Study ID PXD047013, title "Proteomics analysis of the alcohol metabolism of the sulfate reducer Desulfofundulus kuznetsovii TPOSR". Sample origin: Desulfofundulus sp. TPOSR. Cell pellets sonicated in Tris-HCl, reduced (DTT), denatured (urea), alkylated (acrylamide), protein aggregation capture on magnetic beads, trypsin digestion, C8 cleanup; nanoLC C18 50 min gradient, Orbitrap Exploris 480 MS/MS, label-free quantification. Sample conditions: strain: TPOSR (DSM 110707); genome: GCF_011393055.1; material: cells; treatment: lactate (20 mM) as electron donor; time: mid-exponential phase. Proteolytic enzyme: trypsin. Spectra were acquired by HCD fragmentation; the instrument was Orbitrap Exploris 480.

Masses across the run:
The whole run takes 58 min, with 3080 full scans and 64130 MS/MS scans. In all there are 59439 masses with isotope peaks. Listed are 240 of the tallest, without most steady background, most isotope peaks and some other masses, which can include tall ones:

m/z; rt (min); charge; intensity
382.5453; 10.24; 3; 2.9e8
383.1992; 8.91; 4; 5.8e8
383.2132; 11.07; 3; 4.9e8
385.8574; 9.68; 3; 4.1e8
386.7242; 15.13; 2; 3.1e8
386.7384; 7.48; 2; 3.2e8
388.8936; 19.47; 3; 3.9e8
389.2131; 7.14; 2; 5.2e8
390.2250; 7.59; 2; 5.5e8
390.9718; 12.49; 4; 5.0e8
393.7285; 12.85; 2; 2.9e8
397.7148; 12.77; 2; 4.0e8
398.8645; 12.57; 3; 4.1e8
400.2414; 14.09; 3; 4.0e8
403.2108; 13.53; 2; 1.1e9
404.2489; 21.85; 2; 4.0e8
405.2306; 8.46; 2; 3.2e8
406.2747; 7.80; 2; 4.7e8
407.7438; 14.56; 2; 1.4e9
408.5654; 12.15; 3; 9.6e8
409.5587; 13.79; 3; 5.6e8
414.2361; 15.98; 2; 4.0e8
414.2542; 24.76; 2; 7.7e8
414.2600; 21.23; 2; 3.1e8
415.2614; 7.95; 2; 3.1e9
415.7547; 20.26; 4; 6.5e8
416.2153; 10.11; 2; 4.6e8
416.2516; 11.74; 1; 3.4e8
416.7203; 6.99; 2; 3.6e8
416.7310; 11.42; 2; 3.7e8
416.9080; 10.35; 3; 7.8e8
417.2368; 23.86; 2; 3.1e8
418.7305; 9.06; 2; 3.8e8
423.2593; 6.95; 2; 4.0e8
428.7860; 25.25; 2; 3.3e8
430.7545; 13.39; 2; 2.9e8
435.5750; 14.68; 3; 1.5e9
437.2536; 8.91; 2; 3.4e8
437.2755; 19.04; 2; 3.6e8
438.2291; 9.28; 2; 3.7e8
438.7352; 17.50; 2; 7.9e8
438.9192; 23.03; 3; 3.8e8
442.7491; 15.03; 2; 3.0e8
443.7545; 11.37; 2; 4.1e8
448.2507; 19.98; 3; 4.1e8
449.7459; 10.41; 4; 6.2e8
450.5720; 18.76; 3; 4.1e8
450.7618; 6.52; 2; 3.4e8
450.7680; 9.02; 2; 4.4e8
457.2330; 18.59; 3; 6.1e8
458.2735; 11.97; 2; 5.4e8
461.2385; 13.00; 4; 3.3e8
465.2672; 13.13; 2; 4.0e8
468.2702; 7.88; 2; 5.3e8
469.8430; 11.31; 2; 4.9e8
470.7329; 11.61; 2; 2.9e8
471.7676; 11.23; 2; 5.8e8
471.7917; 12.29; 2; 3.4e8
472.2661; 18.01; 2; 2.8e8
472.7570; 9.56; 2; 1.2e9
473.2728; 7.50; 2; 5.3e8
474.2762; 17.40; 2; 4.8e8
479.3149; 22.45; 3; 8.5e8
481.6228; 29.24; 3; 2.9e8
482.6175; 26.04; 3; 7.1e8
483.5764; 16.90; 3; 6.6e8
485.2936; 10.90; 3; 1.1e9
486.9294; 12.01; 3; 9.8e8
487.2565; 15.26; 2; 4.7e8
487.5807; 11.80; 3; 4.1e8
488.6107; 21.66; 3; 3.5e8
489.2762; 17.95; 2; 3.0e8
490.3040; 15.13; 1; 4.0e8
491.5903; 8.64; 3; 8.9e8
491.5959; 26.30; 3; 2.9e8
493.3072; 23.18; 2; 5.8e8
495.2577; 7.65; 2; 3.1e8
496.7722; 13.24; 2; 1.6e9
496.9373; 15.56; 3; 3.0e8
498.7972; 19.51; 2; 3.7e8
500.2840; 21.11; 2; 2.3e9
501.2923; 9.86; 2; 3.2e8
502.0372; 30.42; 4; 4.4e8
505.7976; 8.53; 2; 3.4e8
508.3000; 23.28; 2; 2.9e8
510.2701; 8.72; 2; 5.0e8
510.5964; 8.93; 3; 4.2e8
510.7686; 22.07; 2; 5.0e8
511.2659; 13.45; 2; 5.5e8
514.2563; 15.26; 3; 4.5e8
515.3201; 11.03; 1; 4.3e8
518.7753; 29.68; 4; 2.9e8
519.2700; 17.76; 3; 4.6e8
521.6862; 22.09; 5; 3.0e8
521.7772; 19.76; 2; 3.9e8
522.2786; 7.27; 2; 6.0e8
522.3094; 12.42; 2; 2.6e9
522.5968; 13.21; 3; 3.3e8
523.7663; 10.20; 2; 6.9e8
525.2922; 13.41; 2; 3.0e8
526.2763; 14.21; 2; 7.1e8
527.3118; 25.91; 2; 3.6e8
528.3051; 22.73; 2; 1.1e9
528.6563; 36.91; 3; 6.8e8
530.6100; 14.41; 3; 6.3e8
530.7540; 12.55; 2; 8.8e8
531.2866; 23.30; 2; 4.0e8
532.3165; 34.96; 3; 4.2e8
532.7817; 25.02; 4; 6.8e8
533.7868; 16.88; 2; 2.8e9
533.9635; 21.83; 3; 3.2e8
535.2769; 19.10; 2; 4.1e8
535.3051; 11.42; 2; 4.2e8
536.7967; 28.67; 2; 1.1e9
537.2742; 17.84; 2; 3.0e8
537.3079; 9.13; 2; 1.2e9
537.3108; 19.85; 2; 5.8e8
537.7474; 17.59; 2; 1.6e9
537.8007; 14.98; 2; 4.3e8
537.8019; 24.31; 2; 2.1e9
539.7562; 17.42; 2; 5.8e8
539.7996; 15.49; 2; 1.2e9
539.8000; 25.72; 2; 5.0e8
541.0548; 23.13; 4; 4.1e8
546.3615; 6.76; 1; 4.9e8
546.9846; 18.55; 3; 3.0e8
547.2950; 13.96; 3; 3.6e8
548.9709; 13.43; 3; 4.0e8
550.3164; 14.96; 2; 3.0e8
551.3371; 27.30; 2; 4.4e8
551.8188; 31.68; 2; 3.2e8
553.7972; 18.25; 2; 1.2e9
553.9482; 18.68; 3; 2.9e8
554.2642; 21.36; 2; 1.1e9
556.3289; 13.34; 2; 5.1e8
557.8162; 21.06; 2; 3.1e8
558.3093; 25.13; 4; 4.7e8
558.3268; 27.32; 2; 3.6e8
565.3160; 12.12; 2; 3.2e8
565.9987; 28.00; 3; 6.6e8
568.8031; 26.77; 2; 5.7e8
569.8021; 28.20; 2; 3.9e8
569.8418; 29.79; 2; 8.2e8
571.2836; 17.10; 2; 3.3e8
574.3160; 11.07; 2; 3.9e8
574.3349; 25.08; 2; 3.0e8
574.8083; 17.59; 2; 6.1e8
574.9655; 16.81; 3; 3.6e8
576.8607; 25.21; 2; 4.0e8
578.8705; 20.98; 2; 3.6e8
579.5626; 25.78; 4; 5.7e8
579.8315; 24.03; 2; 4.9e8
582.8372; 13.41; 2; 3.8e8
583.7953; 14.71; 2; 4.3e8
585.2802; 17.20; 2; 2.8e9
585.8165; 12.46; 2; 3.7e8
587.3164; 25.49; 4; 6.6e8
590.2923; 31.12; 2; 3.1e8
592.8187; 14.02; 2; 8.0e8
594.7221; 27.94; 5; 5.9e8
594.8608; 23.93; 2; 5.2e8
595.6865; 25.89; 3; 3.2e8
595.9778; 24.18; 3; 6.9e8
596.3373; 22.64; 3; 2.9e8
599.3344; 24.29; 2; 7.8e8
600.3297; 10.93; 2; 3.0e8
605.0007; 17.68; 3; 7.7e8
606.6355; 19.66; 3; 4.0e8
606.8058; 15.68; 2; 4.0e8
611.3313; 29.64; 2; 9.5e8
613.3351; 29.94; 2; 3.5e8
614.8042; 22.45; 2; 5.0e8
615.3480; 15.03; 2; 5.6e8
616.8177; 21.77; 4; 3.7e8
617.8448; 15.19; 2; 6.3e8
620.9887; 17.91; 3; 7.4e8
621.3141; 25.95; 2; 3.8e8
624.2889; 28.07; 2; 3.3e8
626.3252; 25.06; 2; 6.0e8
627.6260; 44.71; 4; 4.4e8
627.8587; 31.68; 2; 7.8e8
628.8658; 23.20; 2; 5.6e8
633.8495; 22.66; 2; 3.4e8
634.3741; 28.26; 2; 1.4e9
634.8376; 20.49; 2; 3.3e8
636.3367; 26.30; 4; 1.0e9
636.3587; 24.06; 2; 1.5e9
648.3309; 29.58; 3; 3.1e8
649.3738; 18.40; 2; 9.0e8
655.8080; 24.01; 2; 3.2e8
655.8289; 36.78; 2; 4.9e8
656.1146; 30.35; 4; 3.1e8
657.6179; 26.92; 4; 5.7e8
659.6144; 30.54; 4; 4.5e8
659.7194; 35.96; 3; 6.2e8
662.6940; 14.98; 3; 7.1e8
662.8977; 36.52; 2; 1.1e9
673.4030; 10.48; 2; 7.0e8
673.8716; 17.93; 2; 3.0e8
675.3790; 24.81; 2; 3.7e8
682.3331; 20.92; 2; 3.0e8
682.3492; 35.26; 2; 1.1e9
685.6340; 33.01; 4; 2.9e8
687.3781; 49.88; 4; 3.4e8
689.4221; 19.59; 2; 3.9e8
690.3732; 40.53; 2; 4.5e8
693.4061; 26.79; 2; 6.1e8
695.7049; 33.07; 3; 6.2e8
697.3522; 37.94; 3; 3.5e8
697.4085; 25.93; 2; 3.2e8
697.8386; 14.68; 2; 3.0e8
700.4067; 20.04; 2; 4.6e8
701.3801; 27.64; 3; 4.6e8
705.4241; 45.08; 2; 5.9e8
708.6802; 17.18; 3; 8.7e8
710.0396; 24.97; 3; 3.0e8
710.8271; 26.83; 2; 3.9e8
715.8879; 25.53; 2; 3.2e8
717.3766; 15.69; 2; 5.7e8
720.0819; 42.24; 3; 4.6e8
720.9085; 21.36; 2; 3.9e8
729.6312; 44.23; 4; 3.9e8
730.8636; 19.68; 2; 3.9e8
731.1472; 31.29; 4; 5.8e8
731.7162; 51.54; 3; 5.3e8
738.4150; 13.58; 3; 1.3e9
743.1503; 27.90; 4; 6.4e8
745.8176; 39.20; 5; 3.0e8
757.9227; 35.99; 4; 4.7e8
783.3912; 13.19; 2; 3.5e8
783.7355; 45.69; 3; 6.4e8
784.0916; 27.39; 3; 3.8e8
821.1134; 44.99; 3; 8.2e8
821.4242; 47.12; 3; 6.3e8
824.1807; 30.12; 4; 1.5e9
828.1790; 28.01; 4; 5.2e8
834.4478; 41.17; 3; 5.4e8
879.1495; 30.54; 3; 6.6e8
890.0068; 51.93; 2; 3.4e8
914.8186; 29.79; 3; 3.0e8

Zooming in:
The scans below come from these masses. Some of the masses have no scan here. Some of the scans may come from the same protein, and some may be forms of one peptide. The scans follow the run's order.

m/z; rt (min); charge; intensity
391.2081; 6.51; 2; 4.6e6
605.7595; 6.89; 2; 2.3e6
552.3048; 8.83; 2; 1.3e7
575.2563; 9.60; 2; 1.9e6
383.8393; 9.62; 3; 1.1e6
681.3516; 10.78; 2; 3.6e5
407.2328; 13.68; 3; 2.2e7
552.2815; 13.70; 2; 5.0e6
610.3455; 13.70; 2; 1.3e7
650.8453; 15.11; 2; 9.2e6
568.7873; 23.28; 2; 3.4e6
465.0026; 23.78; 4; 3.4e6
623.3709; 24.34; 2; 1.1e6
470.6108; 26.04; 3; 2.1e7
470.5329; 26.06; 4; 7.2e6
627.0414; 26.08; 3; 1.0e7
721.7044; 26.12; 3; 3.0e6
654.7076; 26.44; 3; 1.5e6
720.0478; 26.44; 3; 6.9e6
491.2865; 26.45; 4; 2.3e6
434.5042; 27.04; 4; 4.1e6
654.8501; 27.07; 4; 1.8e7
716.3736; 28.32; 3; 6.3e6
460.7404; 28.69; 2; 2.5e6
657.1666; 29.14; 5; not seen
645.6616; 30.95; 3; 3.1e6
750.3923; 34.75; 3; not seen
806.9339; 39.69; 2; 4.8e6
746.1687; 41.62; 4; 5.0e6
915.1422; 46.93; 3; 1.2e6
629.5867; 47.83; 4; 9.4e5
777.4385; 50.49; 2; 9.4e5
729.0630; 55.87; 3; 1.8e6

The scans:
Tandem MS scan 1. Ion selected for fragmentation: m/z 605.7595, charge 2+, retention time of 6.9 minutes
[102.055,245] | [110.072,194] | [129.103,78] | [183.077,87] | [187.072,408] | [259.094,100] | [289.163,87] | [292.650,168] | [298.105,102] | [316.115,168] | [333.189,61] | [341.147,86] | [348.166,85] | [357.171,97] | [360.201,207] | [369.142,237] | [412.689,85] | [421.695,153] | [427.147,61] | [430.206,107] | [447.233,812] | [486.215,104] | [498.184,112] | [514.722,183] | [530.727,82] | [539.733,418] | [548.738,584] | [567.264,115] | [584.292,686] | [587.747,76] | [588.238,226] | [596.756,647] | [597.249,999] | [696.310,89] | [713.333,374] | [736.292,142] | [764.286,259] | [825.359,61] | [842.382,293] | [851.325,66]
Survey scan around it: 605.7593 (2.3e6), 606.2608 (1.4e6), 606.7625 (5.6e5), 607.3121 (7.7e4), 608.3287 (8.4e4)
Peptide: [Gln->pyro-Glu]-QAGEEEHSARN 99%
From: ATP-dependent zinc metalloprotease FtsH (ftsH, A0A1M6DXY9, Desulfofundulus thermosubterraneus)
Peak identities:
ion	m/z
imm. E	102.055
imm. H	110.072
b2	183.077
int GE	187.072
int EE	259.094
y2	289.163
y5++	292.650
int GEE-H2O	298.105
int GEE	316.115
a4	341.147
y6-H2O++	348.166
y6++	357.171
y3	360.201
b4	369.142
y7-H2O++	412.689
y7++	421.695
y4-NH3	430.206
y4	447.233
y8++	486.215
b5	498.184
y9++	514.722
b10-H2O++	530.727
b10++	539.733
y5-NH3	567.264
y5	584.292
precursor-H2O++	596.756
precursor-NH3++	597.249
y6-NH3	696.310
y6	713.333
a7	736.292
b7	764.286
y7-NH3	825.359
y7	842.382
b8	851.325

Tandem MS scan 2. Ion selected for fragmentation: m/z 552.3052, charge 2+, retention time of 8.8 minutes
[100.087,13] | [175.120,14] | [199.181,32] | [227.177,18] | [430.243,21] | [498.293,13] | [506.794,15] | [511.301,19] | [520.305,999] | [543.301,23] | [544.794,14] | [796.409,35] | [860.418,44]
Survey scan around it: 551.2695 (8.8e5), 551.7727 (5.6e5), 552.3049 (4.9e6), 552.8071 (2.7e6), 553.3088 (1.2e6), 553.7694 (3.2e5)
Peptide: ILSGM[Oxidation]RPTGR 90%
From: Tryptophan--tRNA ligase (SAMN02745219_01995, A0A1M6HEV4, Desulfofundulus thermosubterraneus)
Peak identities:
ion	m/z
y1	175.120
a2	199.181
b2	227.177
y4	430.243
precursor-CH4SO++	520.305
precursor-H2O++	543.301
y8-NH3	860.418

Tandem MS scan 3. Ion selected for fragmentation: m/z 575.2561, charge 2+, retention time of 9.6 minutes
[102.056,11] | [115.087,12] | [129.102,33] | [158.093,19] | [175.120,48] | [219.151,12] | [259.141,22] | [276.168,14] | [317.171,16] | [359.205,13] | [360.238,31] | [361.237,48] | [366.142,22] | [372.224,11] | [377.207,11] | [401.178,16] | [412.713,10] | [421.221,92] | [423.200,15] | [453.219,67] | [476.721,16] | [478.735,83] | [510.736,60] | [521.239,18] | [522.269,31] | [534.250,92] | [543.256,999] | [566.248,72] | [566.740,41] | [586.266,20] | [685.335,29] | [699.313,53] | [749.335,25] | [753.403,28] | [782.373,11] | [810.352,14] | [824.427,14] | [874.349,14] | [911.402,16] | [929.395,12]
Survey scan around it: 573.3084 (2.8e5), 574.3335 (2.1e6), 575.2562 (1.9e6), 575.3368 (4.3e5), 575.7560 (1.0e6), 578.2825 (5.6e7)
Peptide: EDRYYM[Oxidation]TR 99%
From: ATP-dependent zinc metalloprotease FtsH (ftsH, A0A1M6DXY9, Desulfofundulus thermosubterraneus)
Peak identities:
ion	m/z
a1	102.056
y1-NH3	158.093
y1	175.120
y2-NH3	259.141
y2	276.168
y3-CH4SO	359.205
b3	401.178
y6-CH4SO++	421.221
y3	423.200
y6++	453.219
y7-CH4SO++	478.735
y7++	510.736
y4-CH4SO	522.269
precursor-CH4SO++	543.256
precursor-H2O++	566.248
precursor-NH3++	566.740
y4	586.266
y5-CH4SO	685.335
y5	749.335
b6	874.349

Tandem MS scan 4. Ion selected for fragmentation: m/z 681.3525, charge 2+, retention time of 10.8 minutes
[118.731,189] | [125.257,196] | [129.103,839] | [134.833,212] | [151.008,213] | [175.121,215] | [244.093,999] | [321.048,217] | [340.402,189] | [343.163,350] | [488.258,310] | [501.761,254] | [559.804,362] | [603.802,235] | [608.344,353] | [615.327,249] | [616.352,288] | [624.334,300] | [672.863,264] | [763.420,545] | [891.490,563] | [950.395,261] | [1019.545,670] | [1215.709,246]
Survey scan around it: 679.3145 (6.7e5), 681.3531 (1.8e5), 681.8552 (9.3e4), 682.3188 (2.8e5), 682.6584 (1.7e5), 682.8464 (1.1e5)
Peptide: DQVQQFKQQGR 99%
From: Tryptophan--tRNA ligase (SAMN02745219_01995, A0A1M6HEV4, Desulfofundulus thermosubterraneus)
Peak identities:
ion	m/z
y1	175.121
b2	244.093
b3	343.163
y4	488.258
b8++	501.761
y9++	559.804
y10-NH3++	615.327
y5	616.352
y6	763.420
y7	891.490
y8	1019.545

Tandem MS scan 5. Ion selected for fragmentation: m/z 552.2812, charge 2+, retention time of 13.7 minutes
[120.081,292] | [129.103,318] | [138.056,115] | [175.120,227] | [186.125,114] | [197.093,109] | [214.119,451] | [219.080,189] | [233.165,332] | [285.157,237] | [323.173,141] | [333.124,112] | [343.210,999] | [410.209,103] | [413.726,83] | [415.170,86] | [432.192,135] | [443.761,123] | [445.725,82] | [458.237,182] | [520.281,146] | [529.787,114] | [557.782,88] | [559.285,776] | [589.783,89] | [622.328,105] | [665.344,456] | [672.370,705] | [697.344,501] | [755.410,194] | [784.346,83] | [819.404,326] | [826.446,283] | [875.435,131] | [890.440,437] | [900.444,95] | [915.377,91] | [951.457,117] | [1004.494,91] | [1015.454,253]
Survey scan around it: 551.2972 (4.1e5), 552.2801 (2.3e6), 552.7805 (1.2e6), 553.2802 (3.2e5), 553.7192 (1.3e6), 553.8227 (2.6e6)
Peptide: VNAM[Oxidation]ITDPAR 99%
From: Tryptophan--tRNA ligase (SAMN02745219_01995, A0A1M6HEV4, Desulfofundulus thermosubterraneus)
Peak identities:
ion	m/z
y1	175.120
a2	186.125
b2-NH3	197.093
b2	214.119
int AM[Oxidation]	219.080
b3	285.157
int NAM[Oxidation]	333.124
y3	343.210
y7++	410.209
y8-CH4SO++	413.726
b4-NH3	415.170
b4	432.192
y8++	445.725
y4	458.237
precursor-CH4SO++	520.281
y5	559.285
y6	672.370
y7-CH4SO	755.410
y7	819.404
y8-CH4SO	826.446
y8	890.440
y9	1004.494

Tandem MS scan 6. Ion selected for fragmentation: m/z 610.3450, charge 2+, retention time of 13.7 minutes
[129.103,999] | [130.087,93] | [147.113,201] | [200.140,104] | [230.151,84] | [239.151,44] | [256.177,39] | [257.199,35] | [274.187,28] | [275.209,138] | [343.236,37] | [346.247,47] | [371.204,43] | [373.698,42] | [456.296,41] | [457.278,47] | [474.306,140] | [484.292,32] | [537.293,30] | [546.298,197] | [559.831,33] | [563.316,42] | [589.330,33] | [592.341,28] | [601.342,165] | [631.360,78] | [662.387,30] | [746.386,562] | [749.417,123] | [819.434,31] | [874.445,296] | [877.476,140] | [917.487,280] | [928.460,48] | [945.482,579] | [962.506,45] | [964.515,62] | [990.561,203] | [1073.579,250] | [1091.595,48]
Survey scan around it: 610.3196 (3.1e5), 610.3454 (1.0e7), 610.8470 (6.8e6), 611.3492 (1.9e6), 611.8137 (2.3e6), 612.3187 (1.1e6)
Peptide: VRDLFDQAKK 99%
From: ATP-dependent zinc metalloprotease FtsH (ftsH, A0A1M6DXY9, Desulfofundulus thermosubterraneus)
Peak identities:
ion	m/z
y1-H2O	129.103
y1-NH3	130.087
y1	147.113
int AK	200.140
b2-NH3	239.151
b2	256.177
y2-H2O	257.199
y2	275.209
y3	346.247
b3	371.204
b6++	373.698
y4-H2O	456.296
y4-NH3	457.278
y4	474.306
b4	484.292
b9++	537.293
y5	589.330
precursor-H2O++	601.342
b5	631.360
b6	746.386
b7	874.445
a8	917.487
b8-NH3	928.460
b8	945.482
y8	964.515
b9	1073.579

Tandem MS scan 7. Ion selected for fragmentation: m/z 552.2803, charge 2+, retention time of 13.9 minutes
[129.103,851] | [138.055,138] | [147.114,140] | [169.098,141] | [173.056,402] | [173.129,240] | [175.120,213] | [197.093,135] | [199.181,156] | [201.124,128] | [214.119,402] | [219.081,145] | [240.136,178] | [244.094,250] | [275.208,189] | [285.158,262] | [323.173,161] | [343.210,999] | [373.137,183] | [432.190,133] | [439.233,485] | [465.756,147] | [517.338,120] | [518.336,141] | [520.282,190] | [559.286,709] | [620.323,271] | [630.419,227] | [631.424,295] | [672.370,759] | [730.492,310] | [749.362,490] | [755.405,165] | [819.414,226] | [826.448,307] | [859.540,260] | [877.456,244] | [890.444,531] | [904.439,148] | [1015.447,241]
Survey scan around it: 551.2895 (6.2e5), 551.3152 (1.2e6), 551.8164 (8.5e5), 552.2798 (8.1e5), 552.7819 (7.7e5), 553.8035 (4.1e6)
Same precursor as scan 5 and at about the same time. The peaks in common include scan 5's b3, b4, y1, y3, y5, y6, y7 and y8.
Peptide: VNAM[Oxidation]ITDPAR 99%
From: Tryptophan--tRNA ligase (SAMN02745219_01995, A0A1M6HEV4, Desulfofundulus thermosubterraneus)
Peak identities:
ion	m/z
y1	175.120
b2-NH3	197.093
b2	214.119
b3	285.158
y3	343.210
b4	432.190
precursor-CH4SO++	520.282
y5	559.286
y6	672.370
y7-CH4SO	755.405
y7	819.414
y8-CH4SO	826.448
y8	890.444

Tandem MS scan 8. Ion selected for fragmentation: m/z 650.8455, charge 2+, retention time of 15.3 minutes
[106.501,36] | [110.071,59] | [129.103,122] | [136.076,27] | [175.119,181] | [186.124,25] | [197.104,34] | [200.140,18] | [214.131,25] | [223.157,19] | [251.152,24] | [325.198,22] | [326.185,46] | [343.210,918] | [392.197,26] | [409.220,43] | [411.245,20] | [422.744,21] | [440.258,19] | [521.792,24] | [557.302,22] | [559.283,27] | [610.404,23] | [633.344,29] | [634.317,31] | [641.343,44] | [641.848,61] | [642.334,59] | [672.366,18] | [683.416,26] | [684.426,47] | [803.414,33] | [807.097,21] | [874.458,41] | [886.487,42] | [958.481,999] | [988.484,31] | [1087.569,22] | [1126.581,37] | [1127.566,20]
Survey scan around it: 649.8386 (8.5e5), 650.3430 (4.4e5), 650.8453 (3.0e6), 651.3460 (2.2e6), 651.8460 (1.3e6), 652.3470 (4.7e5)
Compared with scan 5, the neutral mass is about 197.13 Da heavier. Recurring here: that scan's y1, y3, y5 and y6. Moved by the same mass: scan 5's y8 to 1087.569 (y10 here).
Peptide: GRVNAMITDPAR 99%
From: Tryptophan--tRNA ligase (SAMN02745219_01995, A0A1M6HEV4, Desulfofundulus thermosubterraneus)
Peak identities:
ion	m/z
y1	175.119
b2-NH3	197.104
b2	214.131
y3-H2O	325.198
y3-NH3	326.185
y3	343.210
y5	559.283
precursor-H2O++	641.848
precursor-NH3++	642.334
y6	672.366
y7	803.414
y8	874.458
b9	958.481
y9	988.484
y10	1087.569
b11	1126.581

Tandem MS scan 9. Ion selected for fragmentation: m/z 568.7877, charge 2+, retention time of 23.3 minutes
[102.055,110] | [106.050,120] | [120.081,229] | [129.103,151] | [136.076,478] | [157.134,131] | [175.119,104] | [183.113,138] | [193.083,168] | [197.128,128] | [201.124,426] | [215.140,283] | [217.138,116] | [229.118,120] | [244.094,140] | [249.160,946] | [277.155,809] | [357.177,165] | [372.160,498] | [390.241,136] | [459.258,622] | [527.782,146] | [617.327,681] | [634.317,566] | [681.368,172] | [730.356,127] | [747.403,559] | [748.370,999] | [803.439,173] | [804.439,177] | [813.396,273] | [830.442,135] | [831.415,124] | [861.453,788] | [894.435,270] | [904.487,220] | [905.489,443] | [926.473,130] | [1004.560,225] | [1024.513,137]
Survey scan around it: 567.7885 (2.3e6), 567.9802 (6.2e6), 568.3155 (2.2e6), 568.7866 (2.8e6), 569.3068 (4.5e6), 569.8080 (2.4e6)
Peptide: ELM[Oxidation]LGRDLSS 99%
From: Uncharacterized protein (SAMN02745219_00416, A0A1M6BJK9, Desulfofundulus thermosubterraneus)
Peak identities:
ion	m/z
a1	102.055
y1	106.050
y2	193.083
a2	215.140
b3-H2O	372.160
y6	634.317
y7	747.403
b7-H2O	813.396
y8-CH4SO	830.442
y8	894.435
b8-H2O	926.473

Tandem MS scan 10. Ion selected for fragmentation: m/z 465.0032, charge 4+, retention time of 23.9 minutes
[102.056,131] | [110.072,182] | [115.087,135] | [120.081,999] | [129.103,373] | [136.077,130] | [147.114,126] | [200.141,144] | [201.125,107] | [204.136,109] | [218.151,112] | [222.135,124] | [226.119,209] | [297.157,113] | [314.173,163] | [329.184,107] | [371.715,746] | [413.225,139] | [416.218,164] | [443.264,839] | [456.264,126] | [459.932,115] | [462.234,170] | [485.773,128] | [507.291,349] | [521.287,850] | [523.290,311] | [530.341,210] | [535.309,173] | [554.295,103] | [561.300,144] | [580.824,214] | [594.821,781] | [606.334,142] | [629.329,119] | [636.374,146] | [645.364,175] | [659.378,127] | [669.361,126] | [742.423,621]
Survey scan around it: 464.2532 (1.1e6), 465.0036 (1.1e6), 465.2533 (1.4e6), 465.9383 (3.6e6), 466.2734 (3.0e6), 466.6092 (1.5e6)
Peptide: FNHLYRPIFPEPQAK 90%
From: Tryptophan--tRNA ligase (SAMN02745219_01995, A0A1M6HEV4, Desulfofundulus thermosubterraneus)
Peak identities:
ion	m/z
imm. E	102.056
imm. H	110.072
imm. F	120.081
y1-H2O	129.103
imm. Y	136.077
y1	147.114
y2-H2O	200.141
y2-NH3	201.125
y2	218.151
y4++	222.135
int PQ	226.119
int PQA	297.157
y3-NH3	329.184
b6++	416.218
y4	443.264
b8++	521.287
y5-H2O	554.295
b9++	594.821
y6	669.361

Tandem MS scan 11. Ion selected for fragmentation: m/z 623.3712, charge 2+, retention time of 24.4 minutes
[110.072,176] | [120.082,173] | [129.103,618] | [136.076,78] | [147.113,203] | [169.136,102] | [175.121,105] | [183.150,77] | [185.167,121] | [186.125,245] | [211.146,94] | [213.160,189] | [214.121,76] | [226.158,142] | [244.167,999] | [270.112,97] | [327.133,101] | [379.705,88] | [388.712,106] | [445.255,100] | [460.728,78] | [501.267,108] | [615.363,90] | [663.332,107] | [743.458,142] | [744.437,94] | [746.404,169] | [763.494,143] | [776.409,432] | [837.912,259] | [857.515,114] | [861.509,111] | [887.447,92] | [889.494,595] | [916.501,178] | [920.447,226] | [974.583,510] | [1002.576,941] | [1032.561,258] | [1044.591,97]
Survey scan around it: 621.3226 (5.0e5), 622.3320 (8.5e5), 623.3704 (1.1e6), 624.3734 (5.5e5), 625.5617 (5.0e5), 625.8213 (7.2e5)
Peptide: GRAGGYTLLLPK 80%
From: ATP-dependent zinc metalloprotease FtsH (ftsH, A0A1M6DXY9, Desulfofundulus thermosubterraneus), if the peptide is right
Peak identities:
ion	m/z
y1-H2O	129.103
imm. Y	136.076
y1	147.113
int LP-CO	183.150
int LP	211.146
y2-H2O	226.158
y2	244.167
b8-H2O++	379.705
b8++	388.712
b9++	445.255
b7	663.332
b8	776.409
b9	889.494
a10	974.583
b10	1002.576

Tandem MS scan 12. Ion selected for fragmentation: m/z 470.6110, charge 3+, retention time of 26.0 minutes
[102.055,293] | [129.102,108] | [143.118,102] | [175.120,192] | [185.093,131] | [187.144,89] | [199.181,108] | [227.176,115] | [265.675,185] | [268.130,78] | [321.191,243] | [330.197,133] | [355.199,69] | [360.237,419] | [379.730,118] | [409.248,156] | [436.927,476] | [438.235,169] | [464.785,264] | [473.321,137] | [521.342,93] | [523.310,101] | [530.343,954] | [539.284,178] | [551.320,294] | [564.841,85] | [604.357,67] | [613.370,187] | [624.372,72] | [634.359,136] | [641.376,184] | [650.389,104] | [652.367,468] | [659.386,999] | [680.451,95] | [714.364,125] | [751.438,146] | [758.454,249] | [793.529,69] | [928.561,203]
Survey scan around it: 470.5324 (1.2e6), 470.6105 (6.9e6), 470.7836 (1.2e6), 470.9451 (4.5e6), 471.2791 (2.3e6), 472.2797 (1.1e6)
Peptide: no peptide assigned

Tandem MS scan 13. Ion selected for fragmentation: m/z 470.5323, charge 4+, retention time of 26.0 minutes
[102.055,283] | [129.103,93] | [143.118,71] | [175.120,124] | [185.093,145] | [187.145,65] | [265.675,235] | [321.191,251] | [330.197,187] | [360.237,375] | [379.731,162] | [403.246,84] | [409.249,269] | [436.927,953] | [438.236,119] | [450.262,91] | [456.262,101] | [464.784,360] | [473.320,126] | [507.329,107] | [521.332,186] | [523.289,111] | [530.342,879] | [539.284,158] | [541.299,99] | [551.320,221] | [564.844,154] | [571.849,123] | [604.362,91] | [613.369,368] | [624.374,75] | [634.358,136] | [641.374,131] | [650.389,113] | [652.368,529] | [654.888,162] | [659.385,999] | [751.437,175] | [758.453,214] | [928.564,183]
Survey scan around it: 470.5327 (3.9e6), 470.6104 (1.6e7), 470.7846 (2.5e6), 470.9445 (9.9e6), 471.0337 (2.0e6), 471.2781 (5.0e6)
Peptide: QVVVDIPDVAGRKEILK 90%
From: ATP-dependent zinc metalloprotease FtsH (ftsH, A0A1M6DXY9, Desulfofundulus thermosubterraneus)
Peak identities:
ion	m/z
imm. E	102.055
y1-H2O	129.103
y3++	187.145
y11+++	409.249
y9++	507.329
b5-H2O	523.289
b5	541.299
y10++	564.844
y11-H2O++	604.362
y11++	613.369
b7	751.437

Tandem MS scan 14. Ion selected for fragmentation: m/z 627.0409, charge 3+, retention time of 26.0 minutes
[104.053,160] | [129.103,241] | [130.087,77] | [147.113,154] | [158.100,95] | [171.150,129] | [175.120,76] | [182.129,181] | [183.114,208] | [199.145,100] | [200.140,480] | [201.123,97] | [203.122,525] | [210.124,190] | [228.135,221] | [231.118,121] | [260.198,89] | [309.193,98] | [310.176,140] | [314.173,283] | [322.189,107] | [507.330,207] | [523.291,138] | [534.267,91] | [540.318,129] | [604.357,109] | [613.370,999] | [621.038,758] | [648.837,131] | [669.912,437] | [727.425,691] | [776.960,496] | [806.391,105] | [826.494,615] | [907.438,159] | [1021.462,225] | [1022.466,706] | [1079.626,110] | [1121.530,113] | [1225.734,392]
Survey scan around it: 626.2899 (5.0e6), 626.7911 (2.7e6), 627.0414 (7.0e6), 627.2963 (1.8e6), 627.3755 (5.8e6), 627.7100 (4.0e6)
Peptide: QVVVDIPDVAGRKEILK 99%
From: ATP-dependent zinc metalloprotease FtsH (ftsH, A0A1M6DXY9, Desulfofundulus thermosubterraneus)
Peak identities:
ion	m/z
y1-H2O	129.103
y1-NH3	130.087
y1	147.113
int VV-CO	171.150
int VV	199.145
a2	200.140
b2-H2O	210.124
b2	228.135
y2	260.198
b3-H2O	309.193
b3-NH3	310.176
int VVD	314.173
y9++	507.330
b5-H2O	523.291
y11++	613.370
precursor-H2O+++	621.038
y12++	669.912
y13++	727.425
y14++	776.960
y15++	826.494
y11	1225.734

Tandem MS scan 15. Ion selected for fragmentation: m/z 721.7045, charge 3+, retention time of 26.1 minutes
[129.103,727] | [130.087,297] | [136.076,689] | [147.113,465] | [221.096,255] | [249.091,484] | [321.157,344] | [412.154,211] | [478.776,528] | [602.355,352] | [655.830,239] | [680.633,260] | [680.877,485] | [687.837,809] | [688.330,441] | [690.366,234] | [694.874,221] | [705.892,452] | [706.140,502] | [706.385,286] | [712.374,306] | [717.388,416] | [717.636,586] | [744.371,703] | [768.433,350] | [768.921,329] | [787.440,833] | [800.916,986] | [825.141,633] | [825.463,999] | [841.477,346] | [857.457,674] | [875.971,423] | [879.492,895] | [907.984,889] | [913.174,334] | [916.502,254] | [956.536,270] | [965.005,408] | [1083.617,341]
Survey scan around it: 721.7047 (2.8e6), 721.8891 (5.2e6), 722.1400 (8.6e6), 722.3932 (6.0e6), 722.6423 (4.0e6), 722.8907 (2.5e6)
Peptide: AGGYTLLLPKEDRYYM[Oxidation]TR 90%
From: ATP-dependent zinc metalloprotease FtsH (ftsH, A0A1M6DXY9, Desulfofundulus thermosubterraneus)
Peak identities:
ion	m/z
imm. Y	136.076
int YM[Oxidation]T	412.154
y10-CH4SO++	655.830
y10++	687.837
y11-CH4SO++	712.374
y11++	744.371
y12-CH4SO++	768.921
y12++	800.916
y13-CH4SO++	825.463
y13++	857.457
y14++	907.984

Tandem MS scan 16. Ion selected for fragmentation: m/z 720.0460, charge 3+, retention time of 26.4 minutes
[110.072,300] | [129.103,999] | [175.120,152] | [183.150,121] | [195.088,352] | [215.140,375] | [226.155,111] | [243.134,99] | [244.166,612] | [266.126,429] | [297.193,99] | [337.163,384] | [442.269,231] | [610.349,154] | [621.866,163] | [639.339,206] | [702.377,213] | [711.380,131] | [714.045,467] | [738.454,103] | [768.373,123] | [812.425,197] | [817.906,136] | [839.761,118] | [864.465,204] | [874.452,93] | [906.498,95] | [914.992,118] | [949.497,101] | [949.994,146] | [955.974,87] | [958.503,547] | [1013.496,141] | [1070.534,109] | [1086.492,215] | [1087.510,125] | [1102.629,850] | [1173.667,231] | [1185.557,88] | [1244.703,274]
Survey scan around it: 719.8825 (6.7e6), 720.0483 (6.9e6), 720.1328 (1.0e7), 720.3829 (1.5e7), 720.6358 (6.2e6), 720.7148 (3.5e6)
Peptide: EISTGAQNDLERATEIVRR 90%
From: ATP-dependent zinc metalloprotease FtsH (ftsH, A0A1M6DXY9, Desulfofundulus thermosubterraneus)
Peak identities:
ion	m/z
y1	175.120
a2	215.140
b2	243.134
y10++	621.866
y17+++	639.339
precursor-H2O+++	714.045
y15++	864.465
y16++	914.992
y17-H2O++	949.497
y17-NH3++	949.994
y17++	958.503
Probably co-isolated: KVVDPAKIDYLVVNHVEMDHSGSVPK, 4+, precursor 719.88. Ions: y2 244.166, b4 442.269, y7 711.380, b7 738.454, y10 1086.492, y11 1185.557

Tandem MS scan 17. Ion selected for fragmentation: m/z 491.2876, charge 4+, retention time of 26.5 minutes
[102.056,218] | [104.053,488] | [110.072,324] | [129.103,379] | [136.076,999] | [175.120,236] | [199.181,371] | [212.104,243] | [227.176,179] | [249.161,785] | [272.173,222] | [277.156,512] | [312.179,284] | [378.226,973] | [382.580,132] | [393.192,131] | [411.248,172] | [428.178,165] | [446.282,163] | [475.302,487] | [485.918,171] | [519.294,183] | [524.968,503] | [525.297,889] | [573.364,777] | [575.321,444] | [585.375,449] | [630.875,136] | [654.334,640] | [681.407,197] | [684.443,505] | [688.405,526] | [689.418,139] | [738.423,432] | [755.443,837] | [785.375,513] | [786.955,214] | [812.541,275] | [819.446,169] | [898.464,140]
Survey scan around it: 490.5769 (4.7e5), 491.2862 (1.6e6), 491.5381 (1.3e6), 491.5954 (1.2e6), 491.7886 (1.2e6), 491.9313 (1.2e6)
Peptide: YLLPNTDPVHKVSIIPR 99%
From: ATP-dependent zinc metalloprotease FtsH (ftsH, A0A1M6DXY9, Desulfofundulus thermosubterraneus)
Peak identities:
ion	m/z
imm. H	110.072
imm. Y	136.076
y1	175.120
int LL-CO	199.181
int PN	212.104
int LL	227.176
a2	249.161
y2	272.173
b2	277.156
y10+++	382.580
int PNTD	428.178
y8++	475.302
y14+++	524.968
y10++	573.364
y5	585.375
y11++	630.875
y12++	681.407
y6	684.443
y13++	738.423
y14++	786.955
y7	812.541

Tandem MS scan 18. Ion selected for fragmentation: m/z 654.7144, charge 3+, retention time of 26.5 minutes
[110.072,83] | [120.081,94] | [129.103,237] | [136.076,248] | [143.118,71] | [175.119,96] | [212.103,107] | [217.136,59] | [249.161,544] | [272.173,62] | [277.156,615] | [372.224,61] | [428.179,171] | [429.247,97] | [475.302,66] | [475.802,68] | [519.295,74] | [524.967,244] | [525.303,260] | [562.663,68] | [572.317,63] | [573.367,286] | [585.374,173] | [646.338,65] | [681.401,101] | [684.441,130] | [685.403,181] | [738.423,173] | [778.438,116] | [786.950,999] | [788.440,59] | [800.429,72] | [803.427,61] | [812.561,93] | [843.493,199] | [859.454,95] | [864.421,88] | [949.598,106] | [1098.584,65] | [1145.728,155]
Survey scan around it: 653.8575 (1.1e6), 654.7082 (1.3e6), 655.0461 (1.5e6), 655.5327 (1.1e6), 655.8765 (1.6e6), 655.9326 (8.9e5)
Same neutral mass as scan 17, in a different charge state and at about the same time. The peaks in common include scan 17's y5, y6, y8++, y10++, y12++, y13++, y14++ and y14+++.
Peptide: YLLPNTDPVHKVSIIPR 99%
From: ATP-dependent zinc metalloprotease FtsH (ftsH, A0A1M6DXY9, Desulfofundulus thermosubterraneus)
Peak identities:
ion	m/z
imm. H	110.072
imm. Y	136.076
y1	175.119
int PN	212.103
a2	249.161
y2	272.173
b2	277.156
int PNTD	428.179
y8++	475.302
y8++ M+1	475.802
y14+++	524.967
y14+++ M+1	525.303
y15+++	562.663
y10++	573.367
y5	585.374
y12++	681.401
y6	684.441
y13++	738.423
y14-NH3++	778.438
y14++	786.950
y15++	843.493
y8	949.598
y10	1145.728

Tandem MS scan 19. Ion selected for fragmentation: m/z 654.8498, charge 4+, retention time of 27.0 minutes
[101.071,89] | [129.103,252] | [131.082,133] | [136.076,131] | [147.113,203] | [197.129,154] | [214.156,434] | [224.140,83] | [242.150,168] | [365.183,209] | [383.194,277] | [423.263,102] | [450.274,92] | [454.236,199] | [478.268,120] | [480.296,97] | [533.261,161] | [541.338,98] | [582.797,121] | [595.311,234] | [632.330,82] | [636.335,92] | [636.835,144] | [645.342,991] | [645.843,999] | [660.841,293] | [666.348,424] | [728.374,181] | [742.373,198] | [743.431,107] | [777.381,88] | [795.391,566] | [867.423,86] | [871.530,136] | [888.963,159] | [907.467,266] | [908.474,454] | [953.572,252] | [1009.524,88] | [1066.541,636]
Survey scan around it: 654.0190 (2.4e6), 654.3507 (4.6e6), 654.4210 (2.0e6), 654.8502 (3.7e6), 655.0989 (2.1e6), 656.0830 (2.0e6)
Peptide: LVSYHEAGHAVVGYLLPNTDPVHK 90%
From: ATP-dependent zinc metalloprotease FtsH (ftsH, A0A1M6DXY9, Desulfofundulus thermosubterraneus)
Peak identities:
ion	m/z
y1-H2O	129.103
imm. Y	136.076
y1	147.113
b6++	365.183
y8++	454.236
y4	480.296
b10++	533.261
b11++	582.797
b12++	632.330
b13++	660.841
b14++	742.373
y8	907.467

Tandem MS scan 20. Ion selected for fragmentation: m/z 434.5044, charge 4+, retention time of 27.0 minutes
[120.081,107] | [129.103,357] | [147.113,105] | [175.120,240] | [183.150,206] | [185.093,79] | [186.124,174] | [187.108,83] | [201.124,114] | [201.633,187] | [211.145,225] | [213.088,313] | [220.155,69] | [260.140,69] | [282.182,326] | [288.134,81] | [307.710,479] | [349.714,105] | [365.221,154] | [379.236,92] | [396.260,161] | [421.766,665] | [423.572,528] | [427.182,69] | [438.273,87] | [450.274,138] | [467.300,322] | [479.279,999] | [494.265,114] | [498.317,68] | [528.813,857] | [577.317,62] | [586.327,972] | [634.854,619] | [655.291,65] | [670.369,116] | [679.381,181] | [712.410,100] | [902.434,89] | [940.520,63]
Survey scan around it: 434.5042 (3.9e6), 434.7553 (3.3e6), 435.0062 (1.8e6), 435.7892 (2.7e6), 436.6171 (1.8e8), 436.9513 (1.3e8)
Peptide: GKPLAPDVDLDVLARR 99%
From: ATP-dependent zinc metalloprotease FtsH (ftsH, A0A1M6DXY9, Desulfofundulus thermosubterraneus)
Peak identities:
ion	m/z
y1	175.120
int PL-CO	183.150
int PD-CO	185.093
b2	186.124
y3++	201.633
int PL	211.145
int PD	213.088
int PLA	282.182
y5++	307.710
y6++	365.221
b4-NH3	379.236
b4	396.260
y7++	421.766
y11+++	423.572
int PDVD	427.182
b5-NH3	450.274
b5	467.300
y8++	479.279
int PLAPD	494.265
y4-NH3	498.317
y9++	528.813
y10-H2O++	577.317
y10++	586.327
y11++	634.854
int PDVDLD	655.291
y12++	670.369
b7	679.381
y6-NH3	712.410
y8-NH3	940.520

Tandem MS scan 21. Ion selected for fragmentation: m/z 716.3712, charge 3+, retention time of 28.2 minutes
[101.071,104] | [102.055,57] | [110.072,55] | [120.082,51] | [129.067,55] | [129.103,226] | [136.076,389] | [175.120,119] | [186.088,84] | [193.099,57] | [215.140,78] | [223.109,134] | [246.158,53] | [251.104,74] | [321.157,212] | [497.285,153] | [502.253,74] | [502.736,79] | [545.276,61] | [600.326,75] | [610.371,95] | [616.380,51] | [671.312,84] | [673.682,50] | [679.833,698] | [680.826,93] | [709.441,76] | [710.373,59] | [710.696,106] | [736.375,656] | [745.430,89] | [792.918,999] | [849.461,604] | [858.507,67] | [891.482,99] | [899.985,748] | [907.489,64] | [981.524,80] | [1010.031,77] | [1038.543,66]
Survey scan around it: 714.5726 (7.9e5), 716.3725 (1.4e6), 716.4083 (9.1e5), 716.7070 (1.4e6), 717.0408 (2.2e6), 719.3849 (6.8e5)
Relative to scan 15, this peptide measures about 16.00 Da lighter. Shifted by that mass, divided by the ion's charge: scan 15's y10++ to 679.833, y11++ to 736.375, y12++ to 792.918, y13++ to 849.461, y14++ to 899.985.
Peptide: AGGYTLLLPKEDRYYMTR 99%
From: ATP-dependent zinc metalloprotease FtsH (ftsH, A0A1M6DXY9, Desulfofundulus thermosubterraneus)
Peak identities:
ion	m/z
a2	101.071
imm. E	102.055
b2	129.067
imm. Y	136.076
y1	175.120
b3	186.088
int TL	215.140
y7++	502.736
b6-H2O	545.276
y10-NH3++	671.312
y10++	679.833
precursor-H2O+++	710.373
precursor-NH3+++	710.696
y11++	736.375
y12++	792.918
y13++	849.461
y14-NH3++	891.482
y14++	899.985
y15++	981.524
y16++	1010.031
y17++	1038.543

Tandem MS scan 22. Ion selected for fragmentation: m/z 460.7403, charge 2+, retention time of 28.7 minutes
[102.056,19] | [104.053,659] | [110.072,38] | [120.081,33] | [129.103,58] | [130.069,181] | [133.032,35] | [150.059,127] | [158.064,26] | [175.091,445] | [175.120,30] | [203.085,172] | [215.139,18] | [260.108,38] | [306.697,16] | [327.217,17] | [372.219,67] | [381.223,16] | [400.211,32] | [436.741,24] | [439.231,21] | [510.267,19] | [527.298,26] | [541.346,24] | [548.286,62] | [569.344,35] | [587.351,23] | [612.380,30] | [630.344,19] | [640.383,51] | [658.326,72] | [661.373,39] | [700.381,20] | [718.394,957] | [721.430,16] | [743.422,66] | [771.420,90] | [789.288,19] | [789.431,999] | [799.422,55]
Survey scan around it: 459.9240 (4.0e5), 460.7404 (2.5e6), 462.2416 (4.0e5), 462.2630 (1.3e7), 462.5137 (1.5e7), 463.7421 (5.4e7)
Peptide: MAGLRELM 99%
From: Uncharacterized protein (SAMN02745219_00416, A0A1M6BJK9, Desulfofundulus thermosubterraneus)
Peak identities:
ion	m/z
imm. E	102.056
imm. M	104.053
y1	150.059
a2	175.091
b2	203.085
b3	260.108
int GLR	327.217
y4	548.286
y5	661.373
y6-H2O	700.381
y6	718.394
a7	743.422
b7	771.420
y7	789.431

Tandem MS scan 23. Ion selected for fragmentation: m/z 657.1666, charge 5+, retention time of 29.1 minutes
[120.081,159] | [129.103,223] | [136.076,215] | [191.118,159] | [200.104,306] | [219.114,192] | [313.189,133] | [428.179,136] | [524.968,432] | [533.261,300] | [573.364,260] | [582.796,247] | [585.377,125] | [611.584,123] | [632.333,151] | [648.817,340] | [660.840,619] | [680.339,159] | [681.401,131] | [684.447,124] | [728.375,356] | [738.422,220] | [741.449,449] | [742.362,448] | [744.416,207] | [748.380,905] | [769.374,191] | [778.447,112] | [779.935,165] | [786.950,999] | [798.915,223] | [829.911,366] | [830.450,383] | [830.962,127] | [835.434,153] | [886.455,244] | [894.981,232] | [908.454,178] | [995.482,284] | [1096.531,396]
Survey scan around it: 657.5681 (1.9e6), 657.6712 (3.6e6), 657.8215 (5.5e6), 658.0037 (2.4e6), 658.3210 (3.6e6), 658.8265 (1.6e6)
Relative to scan 19, this peptide measures about 665.43 Da heavier. Recurring here: that scan's b10++, b11++, b12++ and b13++. Shifted by that mass, divided by the ion's charge: that scan's y8++ to 786.950 (y14++ here).
Peptide: LVSYHEAGHAVVGYLLPNTDPVHKVSIIPR 90%
From: ATP-dependent zinc metalloprotease FtsH (ftsH, A0A1M6DXY9, Desulfofundulus thermosubterraneus)
Peak identities:
ion	m/z
imm. Y	136.076
int PNTD	428.179
y14+++	524.968
b10++	533.261
y10++	573.364
b11++	582.796
y5	585.377
b12++	632.333
b13++	660.840
y12++	681.401
y6	684.447
y13++	738.422
y14++	786.950
b15++	798.915
b17-H2O++	894.981
Probably co-isolated: FATSDLNDLYR, 2+, precursor 657.82. Ions: b2 219.114, y5 680.339, y7 908.454, y8 995.482, y9 1096.531

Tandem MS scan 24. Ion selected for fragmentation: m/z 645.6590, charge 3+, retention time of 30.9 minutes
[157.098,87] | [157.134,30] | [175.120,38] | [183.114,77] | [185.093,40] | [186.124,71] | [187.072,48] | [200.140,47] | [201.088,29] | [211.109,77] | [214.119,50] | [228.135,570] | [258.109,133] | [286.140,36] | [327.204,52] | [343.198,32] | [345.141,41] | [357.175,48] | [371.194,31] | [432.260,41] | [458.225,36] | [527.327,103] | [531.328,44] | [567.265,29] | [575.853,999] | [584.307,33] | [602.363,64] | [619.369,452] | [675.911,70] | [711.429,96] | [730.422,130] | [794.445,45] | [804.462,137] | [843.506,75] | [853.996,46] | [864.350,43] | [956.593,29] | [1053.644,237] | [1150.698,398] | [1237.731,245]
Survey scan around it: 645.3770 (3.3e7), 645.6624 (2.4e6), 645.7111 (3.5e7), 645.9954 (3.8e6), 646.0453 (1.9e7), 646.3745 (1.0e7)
Peptide: DRNYGEEVAAAIDKEVR 60%
From: ATP-dependent zinc metalloprotease FtsH (ftsH, A0A1M6DXY9, Desulfofundulus thermosubterraneus), if the peptide is right
Peak identities:
ion	m/z
y1	175.120
y4	531.328
b7	864.350
Probably co-isolated: LNVGEAISPPLIQAVKER, 3+, precursor 645.37. Ions: b2 228.135, b3 327.204, y3 432.260, b6 584.307, y5 602.363, y6 730.422, y7 843.506, y8 956.593, y9 1053.644, y10 1150.698, y11 1237.731

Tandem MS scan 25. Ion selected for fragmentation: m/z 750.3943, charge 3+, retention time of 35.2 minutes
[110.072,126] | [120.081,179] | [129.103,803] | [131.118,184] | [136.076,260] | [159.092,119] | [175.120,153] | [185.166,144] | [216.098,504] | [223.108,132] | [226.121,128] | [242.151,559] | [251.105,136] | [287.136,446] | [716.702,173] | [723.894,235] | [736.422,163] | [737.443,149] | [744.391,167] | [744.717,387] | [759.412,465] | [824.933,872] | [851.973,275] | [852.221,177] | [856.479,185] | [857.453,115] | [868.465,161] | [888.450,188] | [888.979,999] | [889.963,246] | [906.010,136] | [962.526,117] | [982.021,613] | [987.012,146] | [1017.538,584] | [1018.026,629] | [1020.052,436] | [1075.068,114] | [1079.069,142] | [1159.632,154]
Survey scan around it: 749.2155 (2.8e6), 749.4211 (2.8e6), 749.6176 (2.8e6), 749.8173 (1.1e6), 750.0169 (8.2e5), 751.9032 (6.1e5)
Peptide: TNAWKMAGLRELMLGRDLSS 90%
From: Uncharacterized protein (SAMN02745219_00416, A0A1M6BJK9, Desulfofundulus thermosubterraneus)
Peak identities:
ion	m/z
imm. W	159.092
b2	216.098
int AGL	242.151
b3	287.136
y13++	723.894
precursor-H2O+++	744.391
precursor-NH3+++	744.717
y14++	759.412
y15++	824.933
y16++	888.979
y17++	982.021
y18++	1017.538

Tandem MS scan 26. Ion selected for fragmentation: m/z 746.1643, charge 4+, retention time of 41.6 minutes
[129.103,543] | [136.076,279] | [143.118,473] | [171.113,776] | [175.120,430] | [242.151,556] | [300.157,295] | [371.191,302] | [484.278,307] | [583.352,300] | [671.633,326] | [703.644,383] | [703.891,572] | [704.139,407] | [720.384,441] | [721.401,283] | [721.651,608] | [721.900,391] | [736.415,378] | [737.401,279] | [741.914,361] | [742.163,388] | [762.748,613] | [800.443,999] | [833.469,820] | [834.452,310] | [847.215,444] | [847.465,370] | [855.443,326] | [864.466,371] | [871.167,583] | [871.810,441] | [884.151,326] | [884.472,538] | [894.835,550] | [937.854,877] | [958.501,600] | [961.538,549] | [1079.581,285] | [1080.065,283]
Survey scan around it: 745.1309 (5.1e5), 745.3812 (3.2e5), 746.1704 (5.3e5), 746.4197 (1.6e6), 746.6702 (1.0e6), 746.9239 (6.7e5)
Relative to scan 16, this peptide measures about 823.51 Da heavier. Recurring here: that scan's y1, y15++ and y17++.
Peptide: VAEALVLKEISTGAQNDLERATEIVRR 90%
From: ATP-dependent zinc metalloprotease FtsH (ftsH, A0A1M6DXY9, Desulfofundulus thermosubterraneus)
Peak identities:
ion	m/z
a2	143.118
b2	171.113
y1	175.120
b3	300.157
b4	371.191
b5	484.278
b6	583.352
y25++++	703.644
y25++++ M+1	703.891
y25++++ M+2	704.139
y26++++	721.401
y26++++ M+1	721.651
y26++++ M+2	721.900
y12++	736.415
precursor-NH3++++	741.914
precursor-NH3++++ M+1	742.163
y20+++	762.748
y13++	800.443
y22+++	833.469
y15-H2O++	855.443
y15++	864.466
y23+++	871.167
b25+++	884.472
y24+++	894.835
y25+++	937.854
y17++	958.501
y26+++	961.538
y19++	1079.581

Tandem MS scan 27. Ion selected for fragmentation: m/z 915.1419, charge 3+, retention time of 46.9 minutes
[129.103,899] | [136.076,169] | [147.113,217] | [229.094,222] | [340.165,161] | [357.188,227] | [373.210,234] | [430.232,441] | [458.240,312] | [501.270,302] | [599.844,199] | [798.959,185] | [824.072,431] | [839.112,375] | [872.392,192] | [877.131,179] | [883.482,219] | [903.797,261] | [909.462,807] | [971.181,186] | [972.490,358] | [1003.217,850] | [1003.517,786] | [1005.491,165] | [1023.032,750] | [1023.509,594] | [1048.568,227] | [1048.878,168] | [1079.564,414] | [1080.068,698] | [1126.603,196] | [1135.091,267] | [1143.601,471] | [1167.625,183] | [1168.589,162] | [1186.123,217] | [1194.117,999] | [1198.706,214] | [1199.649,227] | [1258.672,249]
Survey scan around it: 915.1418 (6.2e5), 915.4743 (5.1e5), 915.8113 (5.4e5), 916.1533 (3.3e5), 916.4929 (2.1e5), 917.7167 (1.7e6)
Peptide: NNKTQITMQELEDSIERVIAGPEK 90%
From: ATP-dependent zinc metalloprotease FtsH (ftsH, A0A1M6DXY9, Desulfofundulus thermosubterraneus)
Peak identities:
ion	m/z
y1-H2O	129.103
y1	147.113
b2	229.094
b3-NH3	340.165
b3	357.188
y3	373.210
y4	430.232
b4	458.240
y5	501.270
y11++	599.844
y22+++	839.112
y23+++	877.131
precursor-NH3+++	909.462
y17++	972.490
y18++	1023.032
y19++	1079.564
y19++ M+1	1080.068
y20-NH3++	1135.091
y20++	1143.601
b21++	1186.123
y21++	1194.117
y11	1198.706

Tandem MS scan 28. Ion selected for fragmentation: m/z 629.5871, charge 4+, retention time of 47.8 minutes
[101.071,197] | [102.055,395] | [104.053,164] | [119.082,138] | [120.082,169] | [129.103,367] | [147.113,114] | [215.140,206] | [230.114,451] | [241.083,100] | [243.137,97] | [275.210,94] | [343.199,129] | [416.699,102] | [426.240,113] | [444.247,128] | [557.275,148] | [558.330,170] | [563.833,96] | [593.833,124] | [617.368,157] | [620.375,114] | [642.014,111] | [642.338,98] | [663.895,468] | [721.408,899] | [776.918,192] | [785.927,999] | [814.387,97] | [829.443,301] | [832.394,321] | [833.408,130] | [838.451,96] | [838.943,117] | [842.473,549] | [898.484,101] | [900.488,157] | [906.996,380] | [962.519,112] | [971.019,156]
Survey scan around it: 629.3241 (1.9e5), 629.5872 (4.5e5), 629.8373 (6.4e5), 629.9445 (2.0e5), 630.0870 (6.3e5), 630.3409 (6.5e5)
Peptide: TQITMQELEDSIERVIAGPEKK 99%
From: ATP-dependent zinc metalloprotease FtsH (ftsH, A0A1M6DXY9, Desulfofundulus thermosubterraneus)
Peak identities:
ion	m/z
imm. Q	101.071
imm. E	102.055
imm. M	104.053
y1-H2O	129.103
y1	147.113
int IT	215.140
b2	230.114
int EL	243.137
y2	275.210
b3	343.199
b4-H2O	426.240
b4	444.247
b5-H2O	557.275
y5	558.330
y10++	563.833
y11++	620.375
y12++	663.895
y13++	721.408
y14-H2O++	776.918
y14++	785.927
b7-H2O	814.387
b7	832.394
y15++	842.473
y16-NH3++	898.484
y16++	906.996
y17-NH3++	962.519
y17++	971.019

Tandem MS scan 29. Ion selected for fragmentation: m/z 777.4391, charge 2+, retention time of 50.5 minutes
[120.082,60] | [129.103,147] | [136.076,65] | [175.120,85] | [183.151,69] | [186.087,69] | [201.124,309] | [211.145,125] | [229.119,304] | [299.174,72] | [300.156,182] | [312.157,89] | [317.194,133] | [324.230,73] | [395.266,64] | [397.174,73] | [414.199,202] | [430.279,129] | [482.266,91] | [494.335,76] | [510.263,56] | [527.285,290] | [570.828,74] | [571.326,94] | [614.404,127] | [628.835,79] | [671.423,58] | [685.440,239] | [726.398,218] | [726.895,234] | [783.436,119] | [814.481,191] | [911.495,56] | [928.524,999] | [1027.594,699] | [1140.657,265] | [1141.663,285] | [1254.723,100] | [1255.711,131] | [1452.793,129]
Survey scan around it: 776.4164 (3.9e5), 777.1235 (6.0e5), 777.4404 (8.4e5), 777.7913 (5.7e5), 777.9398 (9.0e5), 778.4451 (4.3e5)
Peptide: DLANLVNEAALLAAR 99%
From: ATP-dependent zinc metalloprotease FtsH (ftsH, A0A1M6DXY9, Desulfofundulus thermosubterraneus)
Peak identities:
ion	m/z
y1	175.120
int AN	186.087
a2	201.124
b2	229.119
int LAN	299.174
b3	300.156
y3	317.194
b4-NH3	397.174
b4	414.199
y4	430.279
b5-NH3	510.263
b5	527.285
y6	614.404
y7	685.440
y8	814.481
y9-NH3	911.495
y9	928.524
y10	1027.594
y12	1254.723

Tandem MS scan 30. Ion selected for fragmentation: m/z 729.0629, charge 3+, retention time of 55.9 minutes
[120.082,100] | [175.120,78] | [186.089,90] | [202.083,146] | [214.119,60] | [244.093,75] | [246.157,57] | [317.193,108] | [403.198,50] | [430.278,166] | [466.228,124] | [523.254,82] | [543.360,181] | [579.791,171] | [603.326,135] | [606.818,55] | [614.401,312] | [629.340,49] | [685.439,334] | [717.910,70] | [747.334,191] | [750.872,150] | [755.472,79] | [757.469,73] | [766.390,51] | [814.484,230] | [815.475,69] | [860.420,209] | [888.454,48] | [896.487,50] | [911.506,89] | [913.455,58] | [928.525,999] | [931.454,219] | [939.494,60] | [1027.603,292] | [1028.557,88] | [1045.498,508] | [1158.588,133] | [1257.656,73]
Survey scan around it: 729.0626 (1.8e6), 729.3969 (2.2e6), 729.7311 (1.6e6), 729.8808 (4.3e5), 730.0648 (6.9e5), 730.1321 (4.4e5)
Compared with scan 29, this peptide measures about 631.30 Da heavier. Recurring here: scan 29's y1, y3, y4, y6, y7, y8, y9 and y10. Moved by the same mass: scan 29's b2 to 860.420 (b9 here), b3 to 931.454 (b10 here), b4 to 1045.498 (b11 here), b5 to 1158.588 (b12 here).
Peptide: TPGFTGADLANLVNEAALLAAR 95%
From: ATP-dependent zinc metalloprotease FtsH (ftsH, A0A1M6DXY9, Desulfofundulus thermosubterraneus)
Peak identities:
ion	m/z
imm. F	120.082
y1	175.120
int AN	186.089
int VN	214.119
int NE	244.093
y2	246.157
y3	317.193
b4	403.198
y4	430.278
y5	543.360
y6	614.401
y7	685.439
b8	747.334
y8	814.484
b9	860.420
y9-NH3	911.506
b10-H2O	913.455
y9	928.525
b10	931.454
y10	1027.603
b11	1045.498
b12	1158.588
b13	1257.656

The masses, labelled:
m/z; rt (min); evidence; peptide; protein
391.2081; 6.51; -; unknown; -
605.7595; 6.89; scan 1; [Gln->pyro-Glu]-QAGEEEHSARN; ftsH
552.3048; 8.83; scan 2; ILSGM[Oxidation]RPTGR; Tryptophan--tRNA ligase (A0A1M6HEV4)
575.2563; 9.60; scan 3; EDRYYM[Oxidation]TR; ftsH
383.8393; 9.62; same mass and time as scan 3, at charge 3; EDRYYM[Oxidation]TR; ftsH
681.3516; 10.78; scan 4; DQVQQFKQQGR; Tryptophan--tRNA ligase (A0A1M6HEV4)
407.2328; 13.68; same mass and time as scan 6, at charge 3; VRDLFDQAKK; ftsH
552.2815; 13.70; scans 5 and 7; VNAM[Oxidation]ITDPAR; Tryptophan--tRNA ligase (A0A1M6HEV4)
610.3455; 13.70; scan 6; VRDLFDQAKK; ftsH
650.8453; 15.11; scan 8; GRVNAMITDPAR; Tryptophan--tRNA ligase (A0A1M6HEV4)
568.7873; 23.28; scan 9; ELM[Oxidation]LGRDLSS; Uncharacterized protein (A0A1M6BJK9)
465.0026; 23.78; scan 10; FNHLYRPIFPEPQAK; Tryptophan--tRNA ligase (A0A1M6HEV4)
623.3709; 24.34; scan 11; GRAGGYTLLLPK (uncertain); ftsH, if the peptide is right
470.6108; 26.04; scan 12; unknown; -
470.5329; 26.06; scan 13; QVVVDIPDVAGRKEILK; ftsH
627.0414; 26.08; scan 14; QVVVDIPDVAGRKEILK; ftsH
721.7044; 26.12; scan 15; AGGYTLLLPKEDRYYM[Oxidation]TR; ftsH
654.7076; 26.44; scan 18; YLLPNTDPVHKVSIIPR; ftsH
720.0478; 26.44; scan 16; EISTGAQNDLERATEIVRR; ftsH
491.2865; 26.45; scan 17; YLLPNTDPVHKVSIIPR; ftsH
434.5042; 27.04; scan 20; GKPLAPDVDLDVLARR; ftsH
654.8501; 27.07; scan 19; LVSYHEAGHAVVGYLLPNTDPVHK; ftsH
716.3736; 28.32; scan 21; AGGYTLLLPKEDRYYMTR; ftsH
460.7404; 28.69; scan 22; MAGLRELM; Uncharacterized protein (A0A1M6BJK9)
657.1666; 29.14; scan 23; LVSYHEAGHAVVGYLLPNTDPVHKVSIIPR; ftsH
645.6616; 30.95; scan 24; DRNYGEEVAAAIDKEVR (uncertain); ftsH, if the peptide is right
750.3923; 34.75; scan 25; TNAWKMAGLRELMLGRDLSS; Uncharacterized protein (A0A1M6BJK9)
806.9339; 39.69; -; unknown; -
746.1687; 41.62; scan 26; VAEALVLKEISTGAQNDLERATEIVRR; ftsH
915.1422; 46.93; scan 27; NNKTQITMQELEDSIERVIAGPEK; ftsH
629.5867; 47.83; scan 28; TQITMQELEDSIERVIAGPEKK; ftsH
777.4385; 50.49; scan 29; DLANLVNEAALLAAR; ftsH
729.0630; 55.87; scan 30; TPGFTGADLANLVNEAALLAAR; ftsH

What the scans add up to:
- Scans 1, 3, 6, 13, 14, 15, 16, 17, 18, 19, 20, 21, 23, 26, 27, 28, 29 and 30: 15 peptides of ATP-dependent zinc metalloprotease FtsH (ftsH, A0A1M6DXY9, Desulfofundulus thermosubterraneus). These scans cover residues 240-249, 323-339, 344-406, 417-446, 449-466, 481-507 and 600-610 of its 610 residues. Scans 11 and 24 may belong here too.
- Scans 2, 4, 5, 7, 8 and 10: 5 peptides of Tryptophan--tRNA ligase (SAMN02745219_01995, A0A1M6HEV4, Desulfofundulus thermosubterraneus). These scans cover residues 6-15, 112-122, 168-182 and 216-227 of its 327 residues.
- Scans 9, 22 and 25: 3 peptides of Uncharacterized protein (SAMN02745219_00416, A0A1M6BJK9, Desulfofundulus thermosubterraneus). These scans cover residues 45-64 of its 64 residues.